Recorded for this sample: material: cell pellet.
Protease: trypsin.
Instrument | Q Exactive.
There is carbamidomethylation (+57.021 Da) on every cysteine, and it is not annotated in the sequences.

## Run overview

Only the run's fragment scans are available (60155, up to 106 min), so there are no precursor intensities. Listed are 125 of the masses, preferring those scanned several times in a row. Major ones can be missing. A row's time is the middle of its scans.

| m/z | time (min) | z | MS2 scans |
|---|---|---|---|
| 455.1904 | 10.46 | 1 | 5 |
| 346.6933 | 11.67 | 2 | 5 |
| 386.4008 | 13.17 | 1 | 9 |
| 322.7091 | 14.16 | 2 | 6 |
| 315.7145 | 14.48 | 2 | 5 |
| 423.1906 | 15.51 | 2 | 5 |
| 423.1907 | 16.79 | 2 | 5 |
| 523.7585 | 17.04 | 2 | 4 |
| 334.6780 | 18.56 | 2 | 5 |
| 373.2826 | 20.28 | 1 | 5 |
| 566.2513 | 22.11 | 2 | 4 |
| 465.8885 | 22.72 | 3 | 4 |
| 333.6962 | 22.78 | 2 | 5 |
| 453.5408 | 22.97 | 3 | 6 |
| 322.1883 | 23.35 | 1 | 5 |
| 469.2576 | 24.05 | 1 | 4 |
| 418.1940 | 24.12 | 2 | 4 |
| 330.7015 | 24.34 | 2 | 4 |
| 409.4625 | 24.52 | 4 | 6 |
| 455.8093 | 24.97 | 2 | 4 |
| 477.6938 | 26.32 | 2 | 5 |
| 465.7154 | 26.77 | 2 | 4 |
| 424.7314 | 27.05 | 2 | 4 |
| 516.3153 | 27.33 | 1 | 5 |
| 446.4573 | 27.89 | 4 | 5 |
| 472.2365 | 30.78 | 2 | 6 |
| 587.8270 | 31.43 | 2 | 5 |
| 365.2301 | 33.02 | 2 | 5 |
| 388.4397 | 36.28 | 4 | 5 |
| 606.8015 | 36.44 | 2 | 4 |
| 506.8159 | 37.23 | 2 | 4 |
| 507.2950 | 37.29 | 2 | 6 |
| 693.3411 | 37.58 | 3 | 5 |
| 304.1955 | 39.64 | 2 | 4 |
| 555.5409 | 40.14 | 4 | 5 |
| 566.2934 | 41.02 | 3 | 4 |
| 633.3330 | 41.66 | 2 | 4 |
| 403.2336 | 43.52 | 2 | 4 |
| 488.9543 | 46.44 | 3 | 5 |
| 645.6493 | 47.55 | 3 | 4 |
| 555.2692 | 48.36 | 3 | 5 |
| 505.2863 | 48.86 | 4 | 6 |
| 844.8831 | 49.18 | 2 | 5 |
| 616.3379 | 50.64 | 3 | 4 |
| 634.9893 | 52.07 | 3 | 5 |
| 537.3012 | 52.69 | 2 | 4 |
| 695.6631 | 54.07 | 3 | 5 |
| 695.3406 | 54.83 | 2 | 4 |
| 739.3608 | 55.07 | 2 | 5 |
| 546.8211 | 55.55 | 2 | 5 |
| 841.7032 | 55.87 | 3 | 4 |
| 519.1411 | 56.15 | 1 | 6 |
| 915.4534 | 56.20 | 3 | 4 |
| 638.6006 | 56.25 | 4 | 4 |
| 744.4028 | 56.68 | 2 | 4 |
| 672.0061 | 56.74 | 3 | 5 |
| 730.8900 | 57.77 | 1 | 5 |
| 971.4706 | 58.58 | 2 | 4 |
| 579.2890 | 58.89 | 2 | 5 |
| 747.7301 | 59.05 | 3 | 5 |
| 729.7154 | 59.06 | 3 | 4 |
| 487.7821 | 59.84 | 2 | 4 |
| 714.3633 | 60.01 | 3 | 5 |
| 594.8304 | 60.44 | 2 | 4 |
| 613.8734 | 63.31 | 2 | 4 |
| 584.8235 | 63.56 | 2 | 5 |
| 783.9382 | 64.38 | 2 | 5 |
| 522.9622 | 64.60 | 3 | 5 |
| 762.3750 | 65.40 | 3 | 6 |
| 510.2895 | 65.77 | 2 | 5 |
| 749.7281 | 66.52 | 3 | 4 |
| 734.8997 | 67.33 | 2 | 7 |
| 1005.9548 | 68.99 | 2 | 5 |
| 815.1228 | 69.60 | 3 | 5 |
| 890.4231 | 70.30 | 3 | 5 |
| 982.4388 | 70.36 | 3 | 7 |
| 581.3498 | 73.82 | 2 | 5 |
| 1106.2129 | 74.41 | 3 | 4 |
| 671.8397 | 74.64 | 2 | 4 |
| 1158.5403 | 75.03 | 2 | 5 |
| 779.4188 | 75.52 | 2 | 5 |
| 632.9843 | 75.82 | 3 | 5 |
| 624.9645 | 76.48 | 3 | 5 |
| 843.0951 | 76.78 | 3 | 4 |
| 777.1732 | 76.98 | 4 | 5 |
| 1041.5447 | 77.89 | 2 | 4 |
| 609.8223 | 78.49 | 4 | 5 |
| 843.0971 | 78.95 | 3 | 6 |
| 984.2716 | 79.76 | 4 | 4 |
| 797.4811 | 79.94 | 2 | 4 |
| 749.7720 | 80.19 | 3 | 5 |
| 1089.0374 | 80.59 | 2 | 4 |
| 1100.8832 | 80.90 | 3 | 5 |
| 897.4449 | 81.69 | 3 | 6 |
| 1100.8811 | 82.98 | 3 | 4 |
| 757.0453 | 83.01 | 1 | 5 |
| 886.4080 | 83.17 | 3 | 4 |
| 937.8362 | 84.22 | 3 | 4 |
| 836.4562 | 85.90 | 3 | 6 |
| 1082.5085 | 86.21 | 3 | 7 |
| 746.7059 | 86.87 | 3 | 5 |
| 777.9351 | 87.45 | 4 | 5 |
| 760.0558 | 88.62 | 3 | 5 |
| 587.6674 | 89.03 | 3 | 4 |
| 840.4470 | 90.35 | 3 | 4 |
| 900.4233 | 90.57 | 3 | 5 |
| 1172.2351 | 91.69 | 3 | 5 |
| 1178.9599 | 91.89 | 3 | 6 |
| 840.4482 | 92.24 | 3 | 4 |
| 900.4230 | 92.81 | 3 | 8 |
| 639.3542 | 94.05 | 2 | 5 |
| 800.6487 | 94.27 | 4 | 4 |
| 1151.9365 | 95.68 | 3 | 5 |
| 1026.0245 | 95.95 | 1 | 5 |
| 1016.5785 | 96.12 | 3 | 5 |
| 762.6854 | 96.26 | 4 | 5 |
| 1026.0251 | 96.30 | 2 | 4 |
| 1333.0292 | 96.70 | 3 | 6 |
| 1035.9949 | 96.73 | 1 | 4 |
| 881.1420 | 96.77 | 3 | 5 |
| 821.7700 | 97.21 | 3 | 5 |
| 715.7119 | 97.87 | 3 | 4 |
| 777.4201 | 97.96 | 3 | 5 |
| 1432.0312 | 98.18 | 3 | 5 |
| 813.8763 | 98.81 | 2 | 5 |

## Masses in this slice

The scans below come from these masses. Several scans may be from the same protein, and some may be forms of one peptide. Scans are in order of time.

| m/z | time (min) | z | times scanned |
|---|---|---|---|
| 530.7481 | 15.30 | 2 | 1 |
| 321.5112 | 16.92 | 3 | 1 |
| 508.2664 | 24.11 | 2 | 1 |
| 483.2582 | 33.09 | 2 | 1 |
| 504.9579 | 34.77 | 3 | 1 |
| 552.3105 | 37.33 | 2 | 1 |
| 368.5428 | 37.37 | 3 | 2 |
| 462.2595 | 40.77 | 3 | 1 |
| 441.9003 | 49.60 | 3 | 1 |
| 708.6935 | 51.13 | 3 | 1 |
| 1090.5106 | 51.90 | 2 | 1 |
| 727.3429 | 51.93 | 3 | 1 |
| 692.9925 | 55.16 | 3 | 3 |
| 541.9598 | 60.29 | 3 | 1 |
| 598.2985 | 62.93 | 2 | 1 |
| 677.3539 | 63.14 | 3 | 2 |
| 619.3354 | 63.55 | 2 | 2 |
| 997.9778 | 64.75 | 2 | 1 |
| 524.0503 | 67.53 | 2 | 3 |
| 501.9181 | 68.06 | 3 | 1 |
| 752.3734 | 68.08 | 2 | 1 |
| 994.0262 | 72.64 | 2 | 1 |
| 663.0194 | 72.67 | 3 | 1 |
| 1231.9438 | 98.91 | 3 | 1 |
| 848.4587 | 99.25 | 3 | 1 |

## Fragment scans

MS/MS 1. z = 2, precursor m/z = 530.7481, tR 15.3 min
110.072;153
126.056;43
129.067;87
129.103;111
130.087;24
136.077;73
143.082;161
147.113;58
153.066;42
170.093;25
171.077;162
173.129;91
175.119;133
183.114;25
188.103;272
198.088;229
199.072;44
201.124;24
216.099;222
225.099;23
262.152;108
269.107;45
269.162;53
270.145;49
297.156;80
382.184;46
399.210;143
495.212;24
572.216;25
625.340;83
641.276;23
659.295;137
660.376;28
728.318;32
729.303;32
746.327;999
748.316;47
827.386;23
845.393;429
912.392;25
Candidate peptides:
- NTVSEMHSR 0.99
Source protein: Fe-S cluster assembly protein SufB (sufB, A0A0B7GT40, Treponema phagedenis)
Peaks accounted for: y1 at 175.119, y2 at 262.152, y3 at 399.210, y5 at 659.295, y6 at 746.327, y7 at 845.393, b2 at 216.099, y3-NH3 at 382.184, y6-H2O at 728.318, y6-NH3 at 729.303, y7-H2O at 827.386, b2-H2O at 198.088, b2-NH3 at 199.072, b3-H2O at 297.156, a2 at 188.103, int(TV-CO) at 173.129, int(TV-H2O) at 183.114, int(TV) at 201.124, int(HS) at 225.099, int(MH) at 269.107, H immonium at 110.072

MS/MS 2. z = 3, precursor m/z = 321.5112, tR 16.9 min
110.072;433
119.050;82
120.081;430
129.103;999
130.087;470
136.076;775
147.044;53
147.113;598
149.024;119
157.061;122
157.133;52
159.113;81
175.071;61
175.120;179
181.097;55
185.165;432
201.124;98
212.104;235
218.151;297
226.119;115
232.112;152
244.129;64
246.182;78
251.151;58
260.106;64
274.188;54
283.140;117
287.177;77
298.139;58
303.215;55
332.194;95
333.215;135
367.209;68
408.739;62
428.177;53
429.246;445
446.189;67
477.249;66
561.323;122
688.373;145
Candidate peptides:
- ASDKDLSVK 0.90
Source protein: Cytosol non-specific dipeptidase (pepD, A0A0B7GWJ3, Treponema phagedenis)
Peaks accounted for: y1 at 147.113, y2 at 246.182, y3 at 333.215, y5 at 561.323, y1-H2O at 129.103, y1-NH3 at 130.087

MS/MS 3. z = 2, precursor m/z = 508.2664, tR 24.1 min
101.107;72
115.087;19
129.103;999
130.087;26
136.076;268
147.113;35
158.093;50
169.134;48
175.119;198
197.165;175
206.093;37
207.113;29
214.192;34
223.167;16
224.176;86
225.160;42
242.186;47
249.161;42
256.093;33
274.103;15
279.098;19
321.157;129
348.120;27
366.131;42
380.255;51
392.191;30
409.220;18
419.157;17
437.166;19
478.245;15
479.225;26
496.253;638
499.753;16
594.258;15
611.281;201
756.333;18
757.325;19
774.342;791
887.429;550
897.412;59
Candidate peptides:
- KLYDSAYR 0.99
Source protein: CarD family transcriptional regulator (FUT82_12310, A0A0B7GUN2, Treponema phagedenis)
Peaks accounted for: y1 at 175.119, y3 at 409.220, y4 at 496.253, y5 at 611.281, y6 at 774.342, y7 at 887.429, b2 at 242.186, y1-NH3 at 158.093, y2-NH3 at 321.157, y3-NH3 at 392.191, y4-H2O at 478.245, y4-NH3 at 479.225, y5-NH3 at 594.258, y6-H2O at 756.333, b2-H2O at 224.176, b2-NH3 at 225.160, a1 at 101.107, a2 at 214.192, prec-NH3++ at 499.753, int(DSA-H2O) at 256.093, int(DSA) at 274.103, int(YD) at 279.098, int(YDS-H2O) at 348.120, int(YDS) at 366.131, int(YDSA) at 437.166, Y immonium at 136.076

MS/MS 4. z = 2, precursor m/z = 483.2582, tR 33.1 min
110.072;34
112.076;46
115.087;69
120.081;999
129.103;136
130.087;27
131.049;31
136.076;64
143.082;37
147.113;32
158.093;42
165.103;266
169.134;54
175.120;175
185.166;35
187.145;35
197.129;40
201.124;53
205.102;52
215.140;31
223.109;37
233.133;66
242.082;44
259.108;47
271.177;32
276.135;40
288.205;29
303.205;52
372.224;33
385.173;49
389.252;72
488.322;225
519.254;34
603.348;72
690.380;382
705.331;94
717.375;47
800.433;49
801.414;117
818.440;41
Candidate peptides:
- FQSDVTIR 0.99
Source protein: Phosphocarrier protein HPr (ptsH, A0A0B7GVE2, Treponema phagedenis)
Peaks accounted for: y1 at 175.120, y2 at 288.205, y3 at 389.252, y4 at 488.322, y5 at 603.348, y6 at 690.380, y7 at 818.440, b2 at 276.135, y1-NH3 at 158.093, y2-NH3 at 271.177, y3-NH3 at 372.224, y7-H2O at 800.433, y7-NH3 at 801.414, b2-NH3 at 259.108, int(TI-CO) at 187.145, int(TI-H2O) at 197.129, int(VT) at 201.124, int(TI) at 215.140, F immonium at 120.081

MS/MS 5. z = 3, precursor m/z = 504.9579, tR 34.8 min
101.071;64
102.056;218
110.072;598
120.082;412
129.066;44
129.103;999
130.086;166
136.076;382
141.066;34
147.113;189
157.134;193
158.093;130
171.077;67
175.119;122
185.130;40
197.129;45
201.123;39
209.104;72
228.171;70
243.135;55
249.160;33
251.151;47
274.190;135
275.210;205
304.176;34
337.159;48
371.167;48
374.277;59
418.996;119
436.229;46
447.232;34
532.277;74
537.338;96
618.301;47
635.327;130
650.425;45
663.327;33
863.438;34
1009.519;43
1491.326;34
Candidate peptides:
- NALHAGAVELYVKK 0.99
Source protein: Fe-S cluster assembly protein SufB (sufB, A0A0B7GT40, Treponema phagedenis)
Peaks accounted for: y1 at 147.113, y2 at 275.210, y3 at 374.277, y4 at 537.338, y5 at 650.425, b4 at 436.229, b7 at 635.327, b9 at 863.438, y1-H2O at 129.103, y1-NH3 at 130.086, b7-NH3 at 618.301, a2 at 158.093, int(AG-CO) at 101.071, int(AG) at 129.066, int(AL-CO) at 157.134, int(AL) at 185.130, int(HA) at 209.104, int(VK) at 228.171, int(EL) at 243.135, int(LH) at 251.151, int(HAGA) at 337.159, E immonium at 102.056, H immonium at 110.072, Y immonium at 136.076

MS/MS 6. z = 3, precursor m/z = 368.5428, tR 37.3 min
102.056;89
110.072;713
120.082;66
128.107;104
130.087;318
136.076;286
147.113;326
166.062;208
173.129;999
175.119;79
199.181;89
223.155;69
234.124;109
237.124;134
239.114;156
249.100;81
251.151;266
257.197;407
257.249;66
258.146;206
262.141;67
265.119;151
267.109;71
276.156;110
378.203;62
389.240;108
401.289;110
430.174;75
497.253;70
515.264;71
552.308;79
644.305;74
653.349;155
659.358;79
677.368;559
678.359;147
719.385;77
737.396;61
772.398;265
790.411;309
Candidate peptides:
- SLIHTYLEK 0.99
Source protein: CarD family transcriptional regulator (FUT82_12310, A0A0B7GUN2, Treponema phagedenis)
Peaks accounted for: y1 at 147.113, y2 at 276.156, y3 at 389.240, y5 at 653.349, y6 at 790.411, b5 at 552.308, y1-NH3 at 130.087, y2-H2O at 258.146, y6-H2O at 772.398, a2 at 173.129, int(IH-CO) at 223.155, int(TY-CO) at 237.124, int(HT) at 239.114, int(IH) at 251.151, int(TY) at 265.119, int(TYL) at 378.203, int(IHTY) at 515.264, E immonium at 102.056, H immonium at 110.072, Y immonium at 136.076

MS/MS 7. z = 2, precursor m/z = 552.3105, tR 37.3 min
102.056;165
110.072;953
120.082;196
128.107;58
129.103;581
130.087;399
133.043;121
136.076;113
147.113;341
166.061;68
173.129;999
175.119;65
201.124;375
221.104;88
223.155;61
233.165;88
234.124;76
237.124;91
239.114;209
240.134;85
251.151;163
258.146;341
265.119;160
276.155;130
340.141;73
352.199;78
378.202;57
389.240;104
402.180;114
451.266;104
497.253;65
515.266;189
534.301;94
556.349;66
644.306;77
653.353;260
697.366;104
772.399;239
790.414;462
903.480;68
Same neutral mass as scan 6, in a different charge state and at about the same time. Recurring here: scan 6's y1, y2, y3, y5 and y6.
Candidate peptides:
- SLIHTYLEK 0.99
Source protein: CarD family transcriptional regulator (FUT82_12310, A0A0B7GUN2, Treponema phagedenis)
Peaks accounted for: y1 at 147.113, y2 at 276.155, y3 at 389.240, y5 at 653.353, y6 at 790.414, b2 at 201.124, b4 at 451.266, y1-H2O at 129.103, y1-NH3 at 130.087, y2-H2O at 258.146, y6-H2O at 772.399, b5-H2O at 534.301, b6-H2O at 697.366, a2 at 173.129, int(HT-H2O) at 221.104, int(IH-CO) at 223.155, int(TY-CO) at 237.124, int(HT) at 239.114, int(IH) at 251.151, int(TY) at 265.119, int(IHT) at 352.199, int(TYL) at 378.202, int(HTY) at 402.180, int(IHTY) at 515.266, E immonium at 102.056, H immonium at 110.072, Y immonium at 136.076

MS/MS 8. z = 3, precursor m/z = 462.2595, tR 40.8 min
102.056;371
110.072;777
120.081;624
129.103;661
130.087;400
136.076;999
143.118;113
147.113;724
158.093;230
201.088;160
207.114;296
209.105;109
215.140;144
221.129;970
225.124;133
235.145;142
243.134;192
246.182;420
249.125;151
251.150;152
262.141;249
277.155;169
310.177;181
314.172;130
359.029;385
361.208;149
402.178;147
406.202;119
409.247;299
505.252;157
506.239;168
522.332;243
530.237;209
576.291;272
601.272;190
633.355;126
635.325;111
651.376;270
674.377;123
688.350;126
Relative to scan 5, this peptide measures about 128.10 Da lighter. Shared peaks include that scan's b7 and y1. Moved by the same mass: that scan's y3 to 246.182 (y2 here), y4 to 409.247 (y3 here), y5 to 522.332 (y4 here).
Candidate peptides:
- NALHAGAVELYVK 0.99
Source protein: Fe-S cluster assembly protein SufB (sufB, A0A0B7GT40, Treponema phagedenis)
Peaks accounted for: y1 at 147.113, y2 at 246.182, y3 at 409.247, y4 at 522.332, y5 at 651.376, b7 at 635.325, y1-H2O at 129.103, y1-NH3 at 130.087, a2 at 158.093, int(ELY) at 406.202, E immonium at 102.056, H immonium at 110.072, Y immonium at 136.076

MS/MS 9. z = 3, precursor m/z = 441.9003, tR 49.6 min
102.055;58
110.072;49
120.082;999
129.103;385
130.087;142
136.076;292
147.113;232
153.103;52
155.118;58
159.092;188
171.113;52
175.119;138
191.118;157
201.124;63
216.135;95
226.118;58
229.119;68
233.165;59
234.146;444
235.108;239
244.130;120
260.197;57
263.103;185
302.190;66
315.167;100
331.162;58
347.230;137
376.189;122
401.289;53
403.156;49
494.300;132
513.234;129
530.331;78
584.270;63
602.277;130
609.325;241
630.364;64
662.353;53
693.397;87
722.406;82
Candidate peptides:
- KDAESALDFLSK 0.99
Source protein: CarD family transcriptional regulator (FUT82_12310, A0A0B7GUN2, Treponema phagedenis)
Peaks accounted for: y1 at 147.113, y2 at 234.146, y3 at 347.230, y4 at 494.300, y5 at 609.325, y6 at 722.406, b2 at 244.130, b3 at 315.167, b6 at 602.277, y1-H2O at 129.103, y1-NH3 at 130.087, b2-H2O at 226.118, b5-H2O at 513.234, b6-H2O at 584.270, a2 at 216.135, int(LS) at 201.124, int(LD) at 229.119, int(DF-CO) at 235.108, int(DF) at 263.103, int(LDF) at 376.189, E immonium at 102.055, F immonium at 120.082

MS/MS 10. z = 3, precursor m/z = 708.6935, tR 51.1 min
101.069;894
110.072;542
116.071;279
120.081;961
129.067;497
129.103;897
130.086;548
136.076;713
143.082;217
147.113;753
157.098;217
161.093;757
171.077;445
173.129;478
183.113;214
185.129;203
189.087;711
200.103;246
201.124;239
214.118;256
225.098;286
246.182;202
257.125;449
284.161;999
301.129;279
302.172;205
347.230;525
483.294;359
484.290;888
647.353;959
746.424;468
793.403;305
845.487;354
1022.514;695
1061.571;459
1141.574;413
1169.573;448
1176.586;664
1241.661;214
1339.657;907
Candidate peptides:
- TSLAGVGAQYDSEVVYHSLK 0.99
Source protein: Fe-S cluster assembly protein SufB (sufB, A0A0B7GT40, Treponema phagedenis)
Peaks accounted for: y1 at 147.113, y3 at 347.230, y4 at 484.290, y5 at 647.353, y6 at 746.424, y7 at 845.487, y9 at 1061.571, y10 at 1176.586, y11 at 1339.657, b2 at 189.087, b3 at 302.172, y1-H2O at 129.103, y1-NH3 at 130.086, b2-H2O at 171.077, b3-H2O at 284.161, a2 at 161.093, int(AG) at 129.067, int(GV) at 157.098, int(SL-CO) at 173.129, int(SL-H2O) at 183.113, int(LA) at 185.129, int(AQ) at 200.103, int(SL) at 201.124, int(GVG) at 214.118, int(HS) at 225.098, int(GAQ) at 257.125, int(YH) at 301.129, H immonium at 110.072, Y immonium at 136.076

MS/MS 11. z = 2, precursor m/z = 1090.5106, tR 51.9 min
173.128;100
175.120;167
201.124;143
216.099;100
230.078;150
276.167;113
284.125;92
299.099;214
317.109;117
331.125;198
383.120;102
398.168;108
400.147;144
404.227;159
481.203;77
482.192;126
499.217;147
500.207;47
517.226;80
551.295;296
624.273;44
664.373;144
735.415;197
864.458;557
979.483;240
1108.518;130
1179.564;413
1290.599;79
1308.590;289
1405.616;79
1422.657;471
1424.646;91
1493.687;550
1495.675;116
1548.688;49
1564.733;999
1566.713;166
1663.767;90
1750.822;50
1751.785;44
Candidate peptides:
- VTNDSVAANEAEDEALFQTR 0.99
Source protein: Fe-S cluster assembly protein SufB (sufB, A0A0B7GT40, Treponema phagedenis)
Peaks accounted for: y1 at 175.120, y2 at 276.167, y3 at 404.227, y4 at 551.295, y5 at 664.373, y6 at 735.415, y7 at 864.458, y8 at 979.483, y9 at 1108.518, y10 at 1179.564, y11 at 1308.590, y12 at 1422.657, y13 at 1493.687, y14 at 1564.733, y15 at 1663.767, y16 at 1750.822, b2 at 201.124, b5 at 517.226, y11-H2O at 1290.599, y12-NH3 at 1405.616, b5-H2O at 499.217, b5-NH3 at 500.207, a2 at 173.128, int(TN) at 216.099, int(ND) at 230.078, int(NDS-H2O) at 299.099, int(NDS) at 317.109, int(TND) at 331.125

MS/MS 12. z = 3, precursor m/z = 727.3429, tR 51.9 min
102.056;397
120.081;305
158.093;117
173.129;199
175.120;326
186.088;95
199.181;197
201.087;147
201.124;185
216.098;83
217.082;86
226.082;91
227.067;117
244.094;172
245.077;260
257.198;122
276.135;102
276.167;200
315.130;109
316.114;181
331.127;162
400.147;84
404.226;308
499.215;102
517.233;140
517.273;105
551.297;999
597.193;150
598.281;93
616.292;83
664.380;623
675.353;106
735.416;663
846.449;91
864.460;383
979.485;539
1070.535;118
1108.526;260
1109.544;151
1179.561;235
The same neutral mass as scan 11, at another charge and at about the same time. Recurring here: scan 11's y3, y4, y5, y6, y7, y8, y9 and y10.
Candidate peptides:
- VTNDSVAANEAEDEALFQTR 0.99
Source protein: Fe-S cluster assembly protein SufB (sufB, A0A0B7GT40, Treponema phagedenis)
Peaks accounted for: y1 at 175.120, y2 at 276.167, y3 at 404.226, y4 at 551.297, y5 at 664.380, y6 at 735.416, y7 at 864.460, y8 at 979.485, y9 at 1108.526, y10 at 1179.561, b2 at 201.124, b6 at 616.292, y1-NH3 at 158.093, y7-H2O at 846.449, b5-H2O at 499.215, b6-H2O at 598.281, a2 at 173.129, int(AN) at 186.088, int(EA) at 201.087, int(TN) at 216.098, int(ED-CO) at 217.082, int(NE-H2O) at 226.082, int(ED-H2O) at 227.067, int(NE) at 244.094, int(ED) at 245.077, int(FQ) at 276.135, int(ANE) at 315.130, int(AED) at 316.114, int(TND) at 331.127, E immonium at 102.056, F immonium at 120.081

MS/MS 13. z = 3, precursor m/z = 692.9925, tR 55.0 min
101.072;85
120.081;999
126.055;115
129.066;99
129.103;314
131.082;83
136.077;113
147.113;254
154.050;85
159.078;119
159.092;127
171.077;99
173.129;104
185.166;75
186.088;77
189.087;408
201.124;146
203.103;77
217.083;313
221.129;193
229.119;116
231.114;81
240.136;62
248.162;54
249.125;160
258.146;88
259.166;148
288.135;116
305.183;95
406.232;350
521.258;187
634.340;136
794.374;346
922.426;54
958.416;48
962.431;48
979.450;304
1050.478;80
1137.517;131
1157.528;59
Candidate peptides:
- SEFTGVTFASAGQCLDTGTK 0.99
Source protein: Fe-S cluster assembly protein SufB (sufB, A0A0B7GT40, Treponema phagedenis)
Peaks accounted for: y1 at 147.113, y2 at 248.162, y3 at 305.183, y4 at 406.232, y5 at 521.258, y6 at 634.340, y7 at 794.374, y8 at 922.426, y9 at 979.450, y10 at 1050.478, y11 at 1137.517, b2 at 217.083, y1-H2O at 129.103, y9-NH3 at 962.431, a2 at 189.087, int(AG) at 129.066, int(TG-CO) at 131.082, int(TG) at 159.078, int(VT-CO) at 173.129, int(GQ) at 186.088, int(VT) at 201.124, int(FT-CO) at 221.129, int(LD) at 229.119, int(FT-H2O) at 231.114, int(TGV-H2O) at 240.136, int(FT) at 249.125, int(TGV) at 258.146, Q immonium at 101.072, F immonium at 120.081

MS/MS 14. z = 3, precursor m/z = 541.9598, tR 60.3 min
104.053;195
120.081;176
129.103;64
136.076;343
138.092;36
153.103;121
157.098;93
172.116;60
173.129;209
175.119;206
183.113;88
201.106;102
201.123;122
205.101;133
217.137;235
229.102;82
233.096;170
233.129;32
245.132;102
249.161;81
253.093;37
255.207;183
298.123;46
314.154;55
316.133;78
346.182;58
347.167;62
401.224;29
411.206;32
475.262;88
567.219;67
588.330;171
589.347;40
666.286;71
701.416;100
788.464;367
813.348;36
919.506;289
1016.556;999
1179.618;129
Candidate peptides:
- VTMLYPMSILKGDR 0.99
Source protein: Fe-S cluster assembly protein SufB (sufB, A0A0B7GT40, Treponema phagedenis)
Peaks accounted for: y1 at 175.119, y3 at 347.167, y4 at 475.262, y7 at 788.464, y8 at 919.506, y9 at 1016.556, y10 at 1179.618, b2 at 201.123, b2-H2O at 183.113, b3-H2O at 314.154, a2 at 173.129, int(PM-CO) at 201.106, int(TM-CO) at 205.101, int(ML-CO) at 217.137, int(PM) at 229.102, int(TM) at 233.096, int(ML) at 245.132, int(PMS-H2O) at 298.123, int(PMS) at 316.133, M immonium at 104.053, Y immonium at 136.076
Probably co-isolated: DHNEAVFLILENGR/3 at m/z 542.95, with b2 at 253.093, y3 at 346.182, b5 at 567.219, b6 at 666.286, b7 at 813.348

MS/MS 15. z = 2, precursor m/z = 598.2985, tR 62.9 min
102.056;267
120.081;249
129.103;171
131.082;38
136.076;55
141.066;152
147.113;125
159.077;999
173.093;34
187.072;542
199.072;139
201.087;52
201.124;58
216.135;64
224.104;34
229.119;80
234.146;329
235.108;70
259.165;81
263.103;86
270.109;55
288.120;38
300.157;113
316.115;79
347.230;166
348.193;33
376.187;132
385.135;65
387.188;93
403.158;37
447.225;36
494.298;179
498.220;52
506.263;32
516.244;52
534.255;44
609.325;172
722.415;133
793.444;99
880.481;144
Compared with scan 9, this peptide measures about 128.10 Da lighter. Shared peaks include that scan's y1, y2, y3, y4, y5 and y6. Moved by the same mass: scan 9's b3 to 187.072 (b2 here).
Candidate peptides:
- DAESALDFLSK 0.99
Source protein: CarD family transcriptional regulator (FUT82_12310, A0A0B7GUN2, Treponema phagedenis)
Peaks accounted for: y1 at 147.113, y2 at 234.146, y3 at 347.230, y4 at 494.298, y5 at 609.325, y6 at 722.415, y7 at 793.444, y8 at 880.481, b2 at 187.072, b3 at 316.115, y1-H2O at 129.103, y2-H2O at 216.135, b4-H2O at 385.135, a2 at 159.077, a3 at 288.120, int(AE-CO) at 173.093, int(AE) at 201.087, int(LS) at 201.124, int(LD) at 229.119, int(DF-CO) at 235.108, int(DF) at 263.103, int(ALD) at 300.157, int(FLS) at 348.193, int(LDF) at 376.187, int(SALD) at 387.188, int(ALDF) at 447.225, E immonium at 102.056, F immonium at 120.081

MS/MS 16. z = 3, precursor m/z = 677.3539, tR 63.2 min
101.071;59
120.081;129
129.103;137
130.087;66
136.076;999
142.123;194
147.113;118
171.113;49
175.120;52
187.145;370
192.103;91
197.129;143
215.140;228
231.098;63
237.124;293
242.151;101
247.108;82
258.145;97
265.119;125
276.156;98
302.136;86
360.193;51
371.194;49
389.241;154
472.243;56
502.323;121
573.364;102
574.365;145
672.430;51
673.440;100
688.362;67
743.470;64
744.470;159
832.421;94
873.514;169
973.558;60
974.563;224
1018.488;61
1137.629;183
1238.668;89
Candidate peptides:
- TGEALVSLLQADGSPSVTER 0.90
Source protein: Helicase HerA-like C-terminal domain-containing protein (TPHV1_260029, A0A0B7GYN9, Treponema phagedenis)
Peaks accounted for: y1 at 175.120, y6 at 688.362, y8 at 832.421, y10 at 1018.488, b5 at 472.243, Q immonium at 101.071
Probably co-isolated: ITYTEAVALLEK/2 at m/z 675.88, with y1 at 147.113, b2 at 215.140, y2 at 276.156, y3 at 389.241, y4 at 502.323, y5 at 573.364, y6 at 672.430, y7 at 743.470, y9 at 973.558

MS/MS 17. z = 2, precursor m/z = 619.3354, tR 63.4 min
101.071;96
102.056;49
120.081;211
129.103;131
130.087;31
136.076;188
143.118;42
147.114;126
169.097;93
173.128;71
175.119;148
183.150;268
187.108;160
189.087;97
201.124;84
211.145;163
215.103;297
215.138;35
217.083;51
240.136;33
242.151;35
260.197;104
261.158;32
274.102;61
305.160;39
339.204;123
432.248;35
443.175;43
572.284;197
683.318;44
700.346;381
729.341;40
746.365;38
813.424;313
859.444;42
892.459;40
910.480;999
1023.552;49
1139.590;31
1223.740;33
Candidate peptides:
- VDLPLQSYFR 0.99
Source protein: Fe-S cluster assembly protein SufB (sufB, A0A0B7GT40, Treponema phagedenis)
Peaks accounted for: y1 at 175.119, y4 at 572.284, y5 at 700.346, y6 at 813.424, y7 at 910.480, b2 at 215.103, y2-NH3 at 305.160, y5-NH3 at 683.318, a2 at 187.108, int(LP-CO) at 183.150, int(LP) at 211.145, int(LQ) at 242.151, int(PLQ) at 339.204, Q immonium at 101.071, F immonium at 120.081, Y immonium at 136.076

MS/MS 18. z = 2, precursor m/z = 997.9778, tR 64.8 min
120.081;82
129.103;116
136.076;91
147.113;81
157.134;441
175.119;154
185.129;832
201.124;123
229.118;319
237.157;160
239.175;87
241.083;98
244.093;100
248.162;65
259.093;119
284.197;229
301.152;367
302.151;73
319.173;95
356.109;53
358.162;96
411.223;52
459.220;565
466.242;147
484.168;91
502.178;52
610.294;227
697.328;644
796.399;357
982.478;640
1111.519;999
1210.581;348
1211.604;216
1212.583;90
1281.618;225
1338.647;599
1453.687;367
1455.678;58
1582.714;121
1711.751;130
Candidate peptides:
- ALVEEDGAVEWVSGSFGSR 0.99
Source protein: Fe-S cluster assembly protein SufB (sufB, A0A0B7GT40, Treponema phagedenis)
Peaks accounted for: y1 at 175.119, y3 at 319.173, y4 at 466.242, y6 at 610.294, y7 at 697.328, y8 at 796.399, y9 at 982.478, y10 at 1111.519, y11 at 1210.581, y12 at 1281.618, y13 at 1338.647, y15 at 1582.714, y16 at 1711.751, b2 at 185.129, b3 at 284.197, a2 at 157.134, int(VE-CO) at 201.124, int(VE) at 229.118, int(EE-H2O) at 241.083, int(DGA) at 244.093, int(EE) at 259.093, int(VEE) at 358.162, F immonium at 120.081

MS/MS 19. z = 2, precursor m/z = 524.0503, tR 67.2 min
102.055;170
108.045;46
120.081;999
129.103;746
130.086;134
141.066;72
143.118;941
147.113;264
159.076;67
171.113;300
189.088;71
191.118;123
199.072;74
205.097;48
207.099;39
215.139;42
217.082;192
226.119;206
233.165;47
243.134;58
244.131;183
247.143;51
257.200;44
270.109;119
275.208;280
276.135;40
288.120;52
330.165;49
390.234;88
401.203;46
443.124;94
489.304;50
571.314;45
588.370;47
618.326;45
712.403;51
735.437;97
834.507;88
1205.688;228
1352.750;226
Candidate peptides: no peptide assigned
Seems to contain ions of: GLASELVAFGADKVFVVDKK/4 at m/z 524.05, with y1 at 147.113, b2 at 171.113, y2 at 275.208, y3 at 390.234, y4 at 489.304, y5 at 588.370, y6 at 735.437, y7 at 834.507, y11 at 1205.688, y12 at 1352.750

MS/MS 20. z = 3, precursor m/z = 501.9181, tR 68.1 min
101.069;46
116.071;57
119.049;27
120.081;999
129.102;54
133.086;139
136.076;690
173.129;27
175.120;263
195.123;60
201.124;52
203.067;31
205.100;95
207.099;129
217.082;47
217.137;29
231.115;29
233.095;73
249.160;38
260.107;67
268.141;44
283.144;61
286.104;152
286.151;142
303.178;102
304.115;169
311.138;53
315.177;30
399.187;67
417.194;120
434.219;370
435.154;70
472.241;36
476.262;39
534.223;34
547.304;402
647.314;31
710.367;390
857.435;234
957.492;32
Candidate peptides:
- ISESMVFYLMQR 0.85
- something unlisted 0.15
Peaks accounted for: y1 at 175.120, y2 at 303.178, y3 at 434.219, y4 at 547.304, y5 at 710.367, y6 at 857.435, b2 at 201.124, b4 at 417.194, b6 at 647.314, y2-NH3 at 286.151, b4-H2O at 399.187, a2 at 173.129, int(SE) at 217.082, int(MV) at 231.115, int(MQ) at 260.107, int(FY-CO) at 283.144, int(SES-H2O) at 286.104, int(SES) at 304.115, int(FY) at 311.138, int(SESM) at 435.154, F immonium at 120.081, Y immonium at 136.076

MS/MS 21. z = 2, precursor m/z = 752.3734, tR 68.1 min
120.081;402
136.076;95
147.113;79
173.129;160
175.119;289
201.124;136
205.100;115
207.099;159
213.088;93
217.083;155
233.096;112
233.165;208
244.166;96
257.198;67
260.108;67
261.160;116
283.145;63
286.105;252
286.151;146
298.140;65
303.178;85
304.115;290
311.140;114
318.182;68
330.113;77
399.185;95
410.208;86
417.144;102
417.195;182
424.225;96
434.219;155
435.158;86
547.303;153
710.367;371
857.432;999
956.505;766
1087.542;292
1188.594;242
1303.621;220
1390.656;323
Candidate peptides:
- ISDTMVFYLMQR 0.99
Source protein: Fe-S cluster assembly protein SufB (sufB, A0A0B7GT40, Treponema phagedenis)
Peaks accounted for: y1 at 175.119, y2 at 303.178, y3 at 434.219, y4 at 547.303, y5 at 710.367, y6 at 857.432, y7 at 956.505, y8 at 1087.542, y9 at 1188.594, y10 at 1303.621, y11 at 1390.656, b2 at 201.124, b4 at 417.195, y2-NH3 at 286.151, b3-H2O at 298.140, b4-H2O at 399.185, a2 at 173.129, int(TM-CO) at 205.100, int(DT) at 217.083, int(TM) at 233.096, int(MQ) at 260.108, int(FY-CO) at 283.145, int(SDT-H2O) at 286.105, int(SDT) at 304.115, int(FY) at 311.140, int(VFY) at 410.208, int(FYL) at 424.225, int(SDTM) at 435.158, F immonium at 120.081, Y immonium at 136.076

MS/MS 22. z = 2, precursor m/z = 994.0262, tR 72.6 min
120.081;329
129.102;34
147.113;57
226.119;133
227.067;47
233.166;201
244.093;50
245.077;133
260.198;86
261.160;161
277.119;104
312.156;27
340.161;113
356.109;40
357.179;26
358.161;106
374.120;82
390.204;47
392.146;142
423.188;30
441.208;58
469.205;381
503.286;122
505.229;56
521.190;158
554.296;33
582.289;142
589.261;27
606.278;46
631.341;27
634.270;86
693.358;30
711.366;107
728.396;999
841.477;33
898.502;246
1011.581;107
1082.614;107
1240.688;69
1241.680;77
Candidate peptides:
- IFEDEISAALGLPQNEIK 0.99
Source protein: CarD family transcriptional regulator (FUT82_12310, A0A0B7GUN2, Treponema phagedenis)
Peaks accounted for: y1 at 147.113, y2 at 260.198, y4 at 503.286, y5 at 631.341, y6 at 728.396, y7 at 841.477, y8 at 898.502, y9 at 1011.581, y10 at 1082.614, y12 at 1240.688, b2 at 261.160, b3 at 390.204, b4 at 505.229, b5 at 634.270, y1-H2O at 129.102, y6-NH3 at 711.366, a2 at 233.166, a5 at 606.278, int(PQ) at 226.119, int(ED-H2O) at 227.067, int(NE) at 244.093, int(ED) at 245.077, int(FE) at 277.119, int(PQN) at 340.161, int(EDE-H2O) at 356.109, int(NEI) at 357.179, int(DEI) at 358.161, int(EDE) at 374.120, int(FED) at 392.146, int(PQNE) at 469.205, int(FEDE) at 521.190, int(PQNEI) at 582.289, F immonium at 120.081, y12 isotope at 1241.680

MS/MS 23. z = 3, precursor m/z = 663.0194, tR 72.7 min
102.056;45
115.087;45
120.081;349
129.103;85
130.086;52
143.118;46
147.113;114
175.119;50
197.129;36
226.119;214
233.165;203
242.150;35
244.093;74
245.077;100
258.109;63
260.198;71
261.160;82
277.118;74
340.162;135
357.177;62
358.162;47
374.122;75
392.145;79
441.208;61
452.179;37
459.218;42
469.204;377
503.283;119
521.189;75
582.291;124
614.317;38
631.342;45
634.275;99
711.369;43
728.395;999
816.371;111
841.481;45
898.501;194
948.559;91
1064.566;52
The same neutral mass as scan 22, at another charge and at about the same time. The peaks in common include that scan's b5, y1, y2, y4, y5, y6, y7 and y8.
Candidate peptides:
- IFEDEISAALGLPQNEIK 0.99
Source protein: CarD family transcriptional regulator (FUT82_12310, A0A0B7GUN2, Treponema phagedenis)
Peaks accounted for: y1 at 147.113, y2 at 260.198, y4 at 503.283, y5 at 631.342, y6 at 728.395, y7 at 841.481, y8 at 898.501, b2 at 261.160, b5 at 634.275, y1-H2O at 129.103, y1-NH3 at 130.086, y5-NH3 at 614.317, y6-NH3 at 711.369, a2 at 233.165, int(PQ) at 226.119, int(ALG) at 242.150, int(NE) at 244.093, int(ED) at 245.077, int(FE) at 277.118, int(PQN) at 340.162, int(NEI) at 357.177, int(DEI) at 358.162, int(EDE) at 374.122, int(FED) at 392.145, int(PQNE) at 469.204, int(FEDE) at 521.189, int(PQNEI) at 582.291, E immonium at 102.056, F immonium at 120.081

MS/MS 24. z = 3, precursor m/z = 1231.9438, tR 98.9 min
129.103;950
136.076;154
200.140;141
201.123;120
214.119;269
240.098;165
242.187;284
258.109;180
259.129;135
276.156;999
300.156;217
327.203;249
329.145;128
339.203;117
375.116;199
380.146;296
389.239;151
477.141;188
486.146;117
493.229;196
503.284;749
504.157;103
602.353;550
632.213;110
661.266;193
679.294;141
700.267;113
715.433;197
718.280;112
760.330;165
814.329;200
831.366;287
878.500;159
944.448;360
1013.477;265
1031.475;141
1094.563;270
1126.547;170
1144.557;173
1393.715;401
Candidate peptides:
- IGISCNDAISLIVSGDDEQEAIDALTDYIVNLKE 0.90
Source protein: Phosphocarrier protein HPr (ptsH, A0A0B7GVE2, Treponema phagedenis)
Peaks accounted for: y2 at 276.156, y3 at 389.239, y4 at 503.284, y5 at 602.353, y6 at 715.433, y7 at 878.500, y9 at 1094.563, y12 at 1393.715, b7 at 760.330, b8 at 831.366, b9 at 944.448, b10 at 1031.475, b11 at 1144.557, y2-NH3 at 259.129, b8-NH3 at 814.329, b10-H2O at 1013.477, b11-H2O at 1126.547, int(IS) at 201.123, int(VN) at 214.119, int(EQ-H2O) at 240.098, int(LK) at 242.187, int(EQ) at 258.109, int(DAI) at 300.156, int(IVN) at 327.203, int(QEA) at 329.145, int(SGDD) at 375.116, int(TDY) at 380.146, int(SCND) at 477.141, int(LTDY) at 493.229, Y immonium at 136.076

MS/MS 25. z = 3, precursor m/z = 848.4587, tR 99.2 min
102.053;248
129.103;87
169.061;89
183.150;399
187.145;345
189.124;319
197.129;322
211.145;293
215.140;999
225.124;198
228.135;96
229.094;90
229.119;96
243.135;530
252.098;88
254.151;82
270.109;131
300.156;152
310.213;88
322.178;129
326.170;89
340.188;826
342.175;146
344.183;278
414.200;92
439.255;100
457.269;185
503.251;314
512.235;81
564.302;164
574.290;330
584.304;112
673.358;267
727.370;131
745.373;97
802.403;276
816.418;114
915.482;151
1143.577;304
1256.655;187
Candidate peptides:
- ELPLEYAVELNNLITIELEGTIG 0.90
Source protein: Fe-S cluster assembly protein SufB (sufB, A0A0B7GT40, Treponema phagedenis)
Peaks accounted for: y2 at 189.124, b2 at 243.135, b3 at 340.188, b6 at 745.373, b7 at 816.418, b8 at 915.482, b2-H2O at 225.124, b3-H2O at 322.178, b5-H2O at 564.302, b6-H2O at 727.370, a1 at 102.053, a2 at 215.140, int(LP-CO) at 183.150, int(LP) at 211.145, int(LN) at 228.135, int(NN) at 229.094, int(VE) at 229.119, int(AVE) at 300.156, int(TIE-H2O) at 326.170, int(LNN) at 342.175, int(TIE) at 344.183, int(ITIE) at 457.269, int(PLEY) at 503.251, int(PLEYA) at 574.290, int(PLEYAV) at 673.358

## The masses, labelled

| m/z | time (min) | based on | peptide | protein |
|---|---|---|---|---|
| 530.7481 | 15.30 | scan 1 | NTVSEMHSR | sufB |
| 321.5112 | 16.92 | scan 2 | ASDKDLSVK | pepD |
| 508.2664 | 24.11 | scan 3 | KLYDSAYR | CarD family transcriptional regulator (A0A0B7GUN2) |
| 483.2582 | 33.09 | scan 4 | FQSDVTIR | ptsH |
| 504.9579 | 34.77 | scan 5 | NALHAGAVELYVKK | sufB |
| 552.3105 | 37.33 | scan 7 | SLIHTYLEK | CarD family transcriptional regulator (A0A0B7GUN2) |
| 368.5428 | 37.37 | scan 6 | SLIHTYLEK | CarD family transcriptional regulator (A0A0B7GUN2) |
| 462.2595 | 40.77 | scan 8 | NALHAGAVELYVK | sufB |
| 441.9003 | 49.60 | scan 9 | KDAESALDFLSK | CarD family transcriptional regulator (A0A0B7GUN2) |
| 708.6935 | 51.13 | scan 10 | TSLAGVGAQYDSEVVYHSLK | sufB |
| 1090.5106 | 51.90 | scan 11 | VTNDSVAANEAEDEALFQTR | sufB |
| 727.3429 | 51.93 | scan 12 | VTNDSVAANEAEDEALFQTR | sufB |
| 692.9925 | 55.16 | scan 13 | SEFTGVTFASAGQCLDTGTK | sufB |
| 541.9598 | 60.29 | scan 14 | VTMLYPMSILKGDR | sufB |
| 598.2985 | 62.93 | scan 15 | DAESALDFLSK | CarD family transcriptional regulator (A0A0B7GUN2) |
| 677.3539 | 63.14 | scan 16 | TGEALVSLLQADGSPSVTER | Helicase HerA-like C-terminal domain-containing protein (A0A0B7GYN9) |
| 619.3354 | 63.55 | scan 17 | VDLPLQSYFR | sufB |
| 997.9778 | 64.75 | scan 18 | ALVEEDGAVEWVSGSFGSR | sufB |
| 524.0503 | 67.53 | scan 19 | unknown | - |
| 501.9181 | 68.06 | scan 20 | ISESMVFYLMQR | - |
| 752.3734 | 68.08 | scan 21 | ISDTMVFYLMQR | sufB |
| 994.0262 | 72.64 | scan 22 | IFEDEISAALGLPQNEIK | CarD family transcriptional regulator (A0A0B7GUN2) |
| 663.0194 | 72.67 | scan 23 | IFEDEISAALGLPQNEIK | CarD family transcriptional regulator (A0A0B7GUN2) |
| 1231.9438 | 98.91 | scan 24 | IGISCNDAISLIVSGDDEQEAIDALTDYIVNLKE | ptsH |
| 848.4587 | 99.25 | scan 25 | ELPLEYAVELNNLITIELEGTIG | sufB |

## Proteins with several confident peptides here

- Scans 1, 5, 8, 10, 11, 12, 13, 14, 17, 18, 21 and 25: 11 peptides of Fe-S cluster assembly protein SufB (sufB, A0A0B7GT40, Treponema phagedenis). These scans cover residues 8-27, 142-161, 222-231, 267-280, 304-336, 339-358, 365-373, 438-449 and 471-493 of its 493 residues.
- Scans 3, 6, 7, 9, 15, 22 and 23: 5 peptides of CarD family transcriptional regulator (FUT82_12310, A0A0B7GUN2, Treponema phagedenis). These scans cover residues 69-80 and 130-164 of its 205 residues.
- Scans 4 and 24: 2 peptides of Phosphocarrier protein HPr (ptsH, A0A0B7GVE2, Treponema phagedenis). These scans cover residues 29-36 and 53-86 of its 86 residues.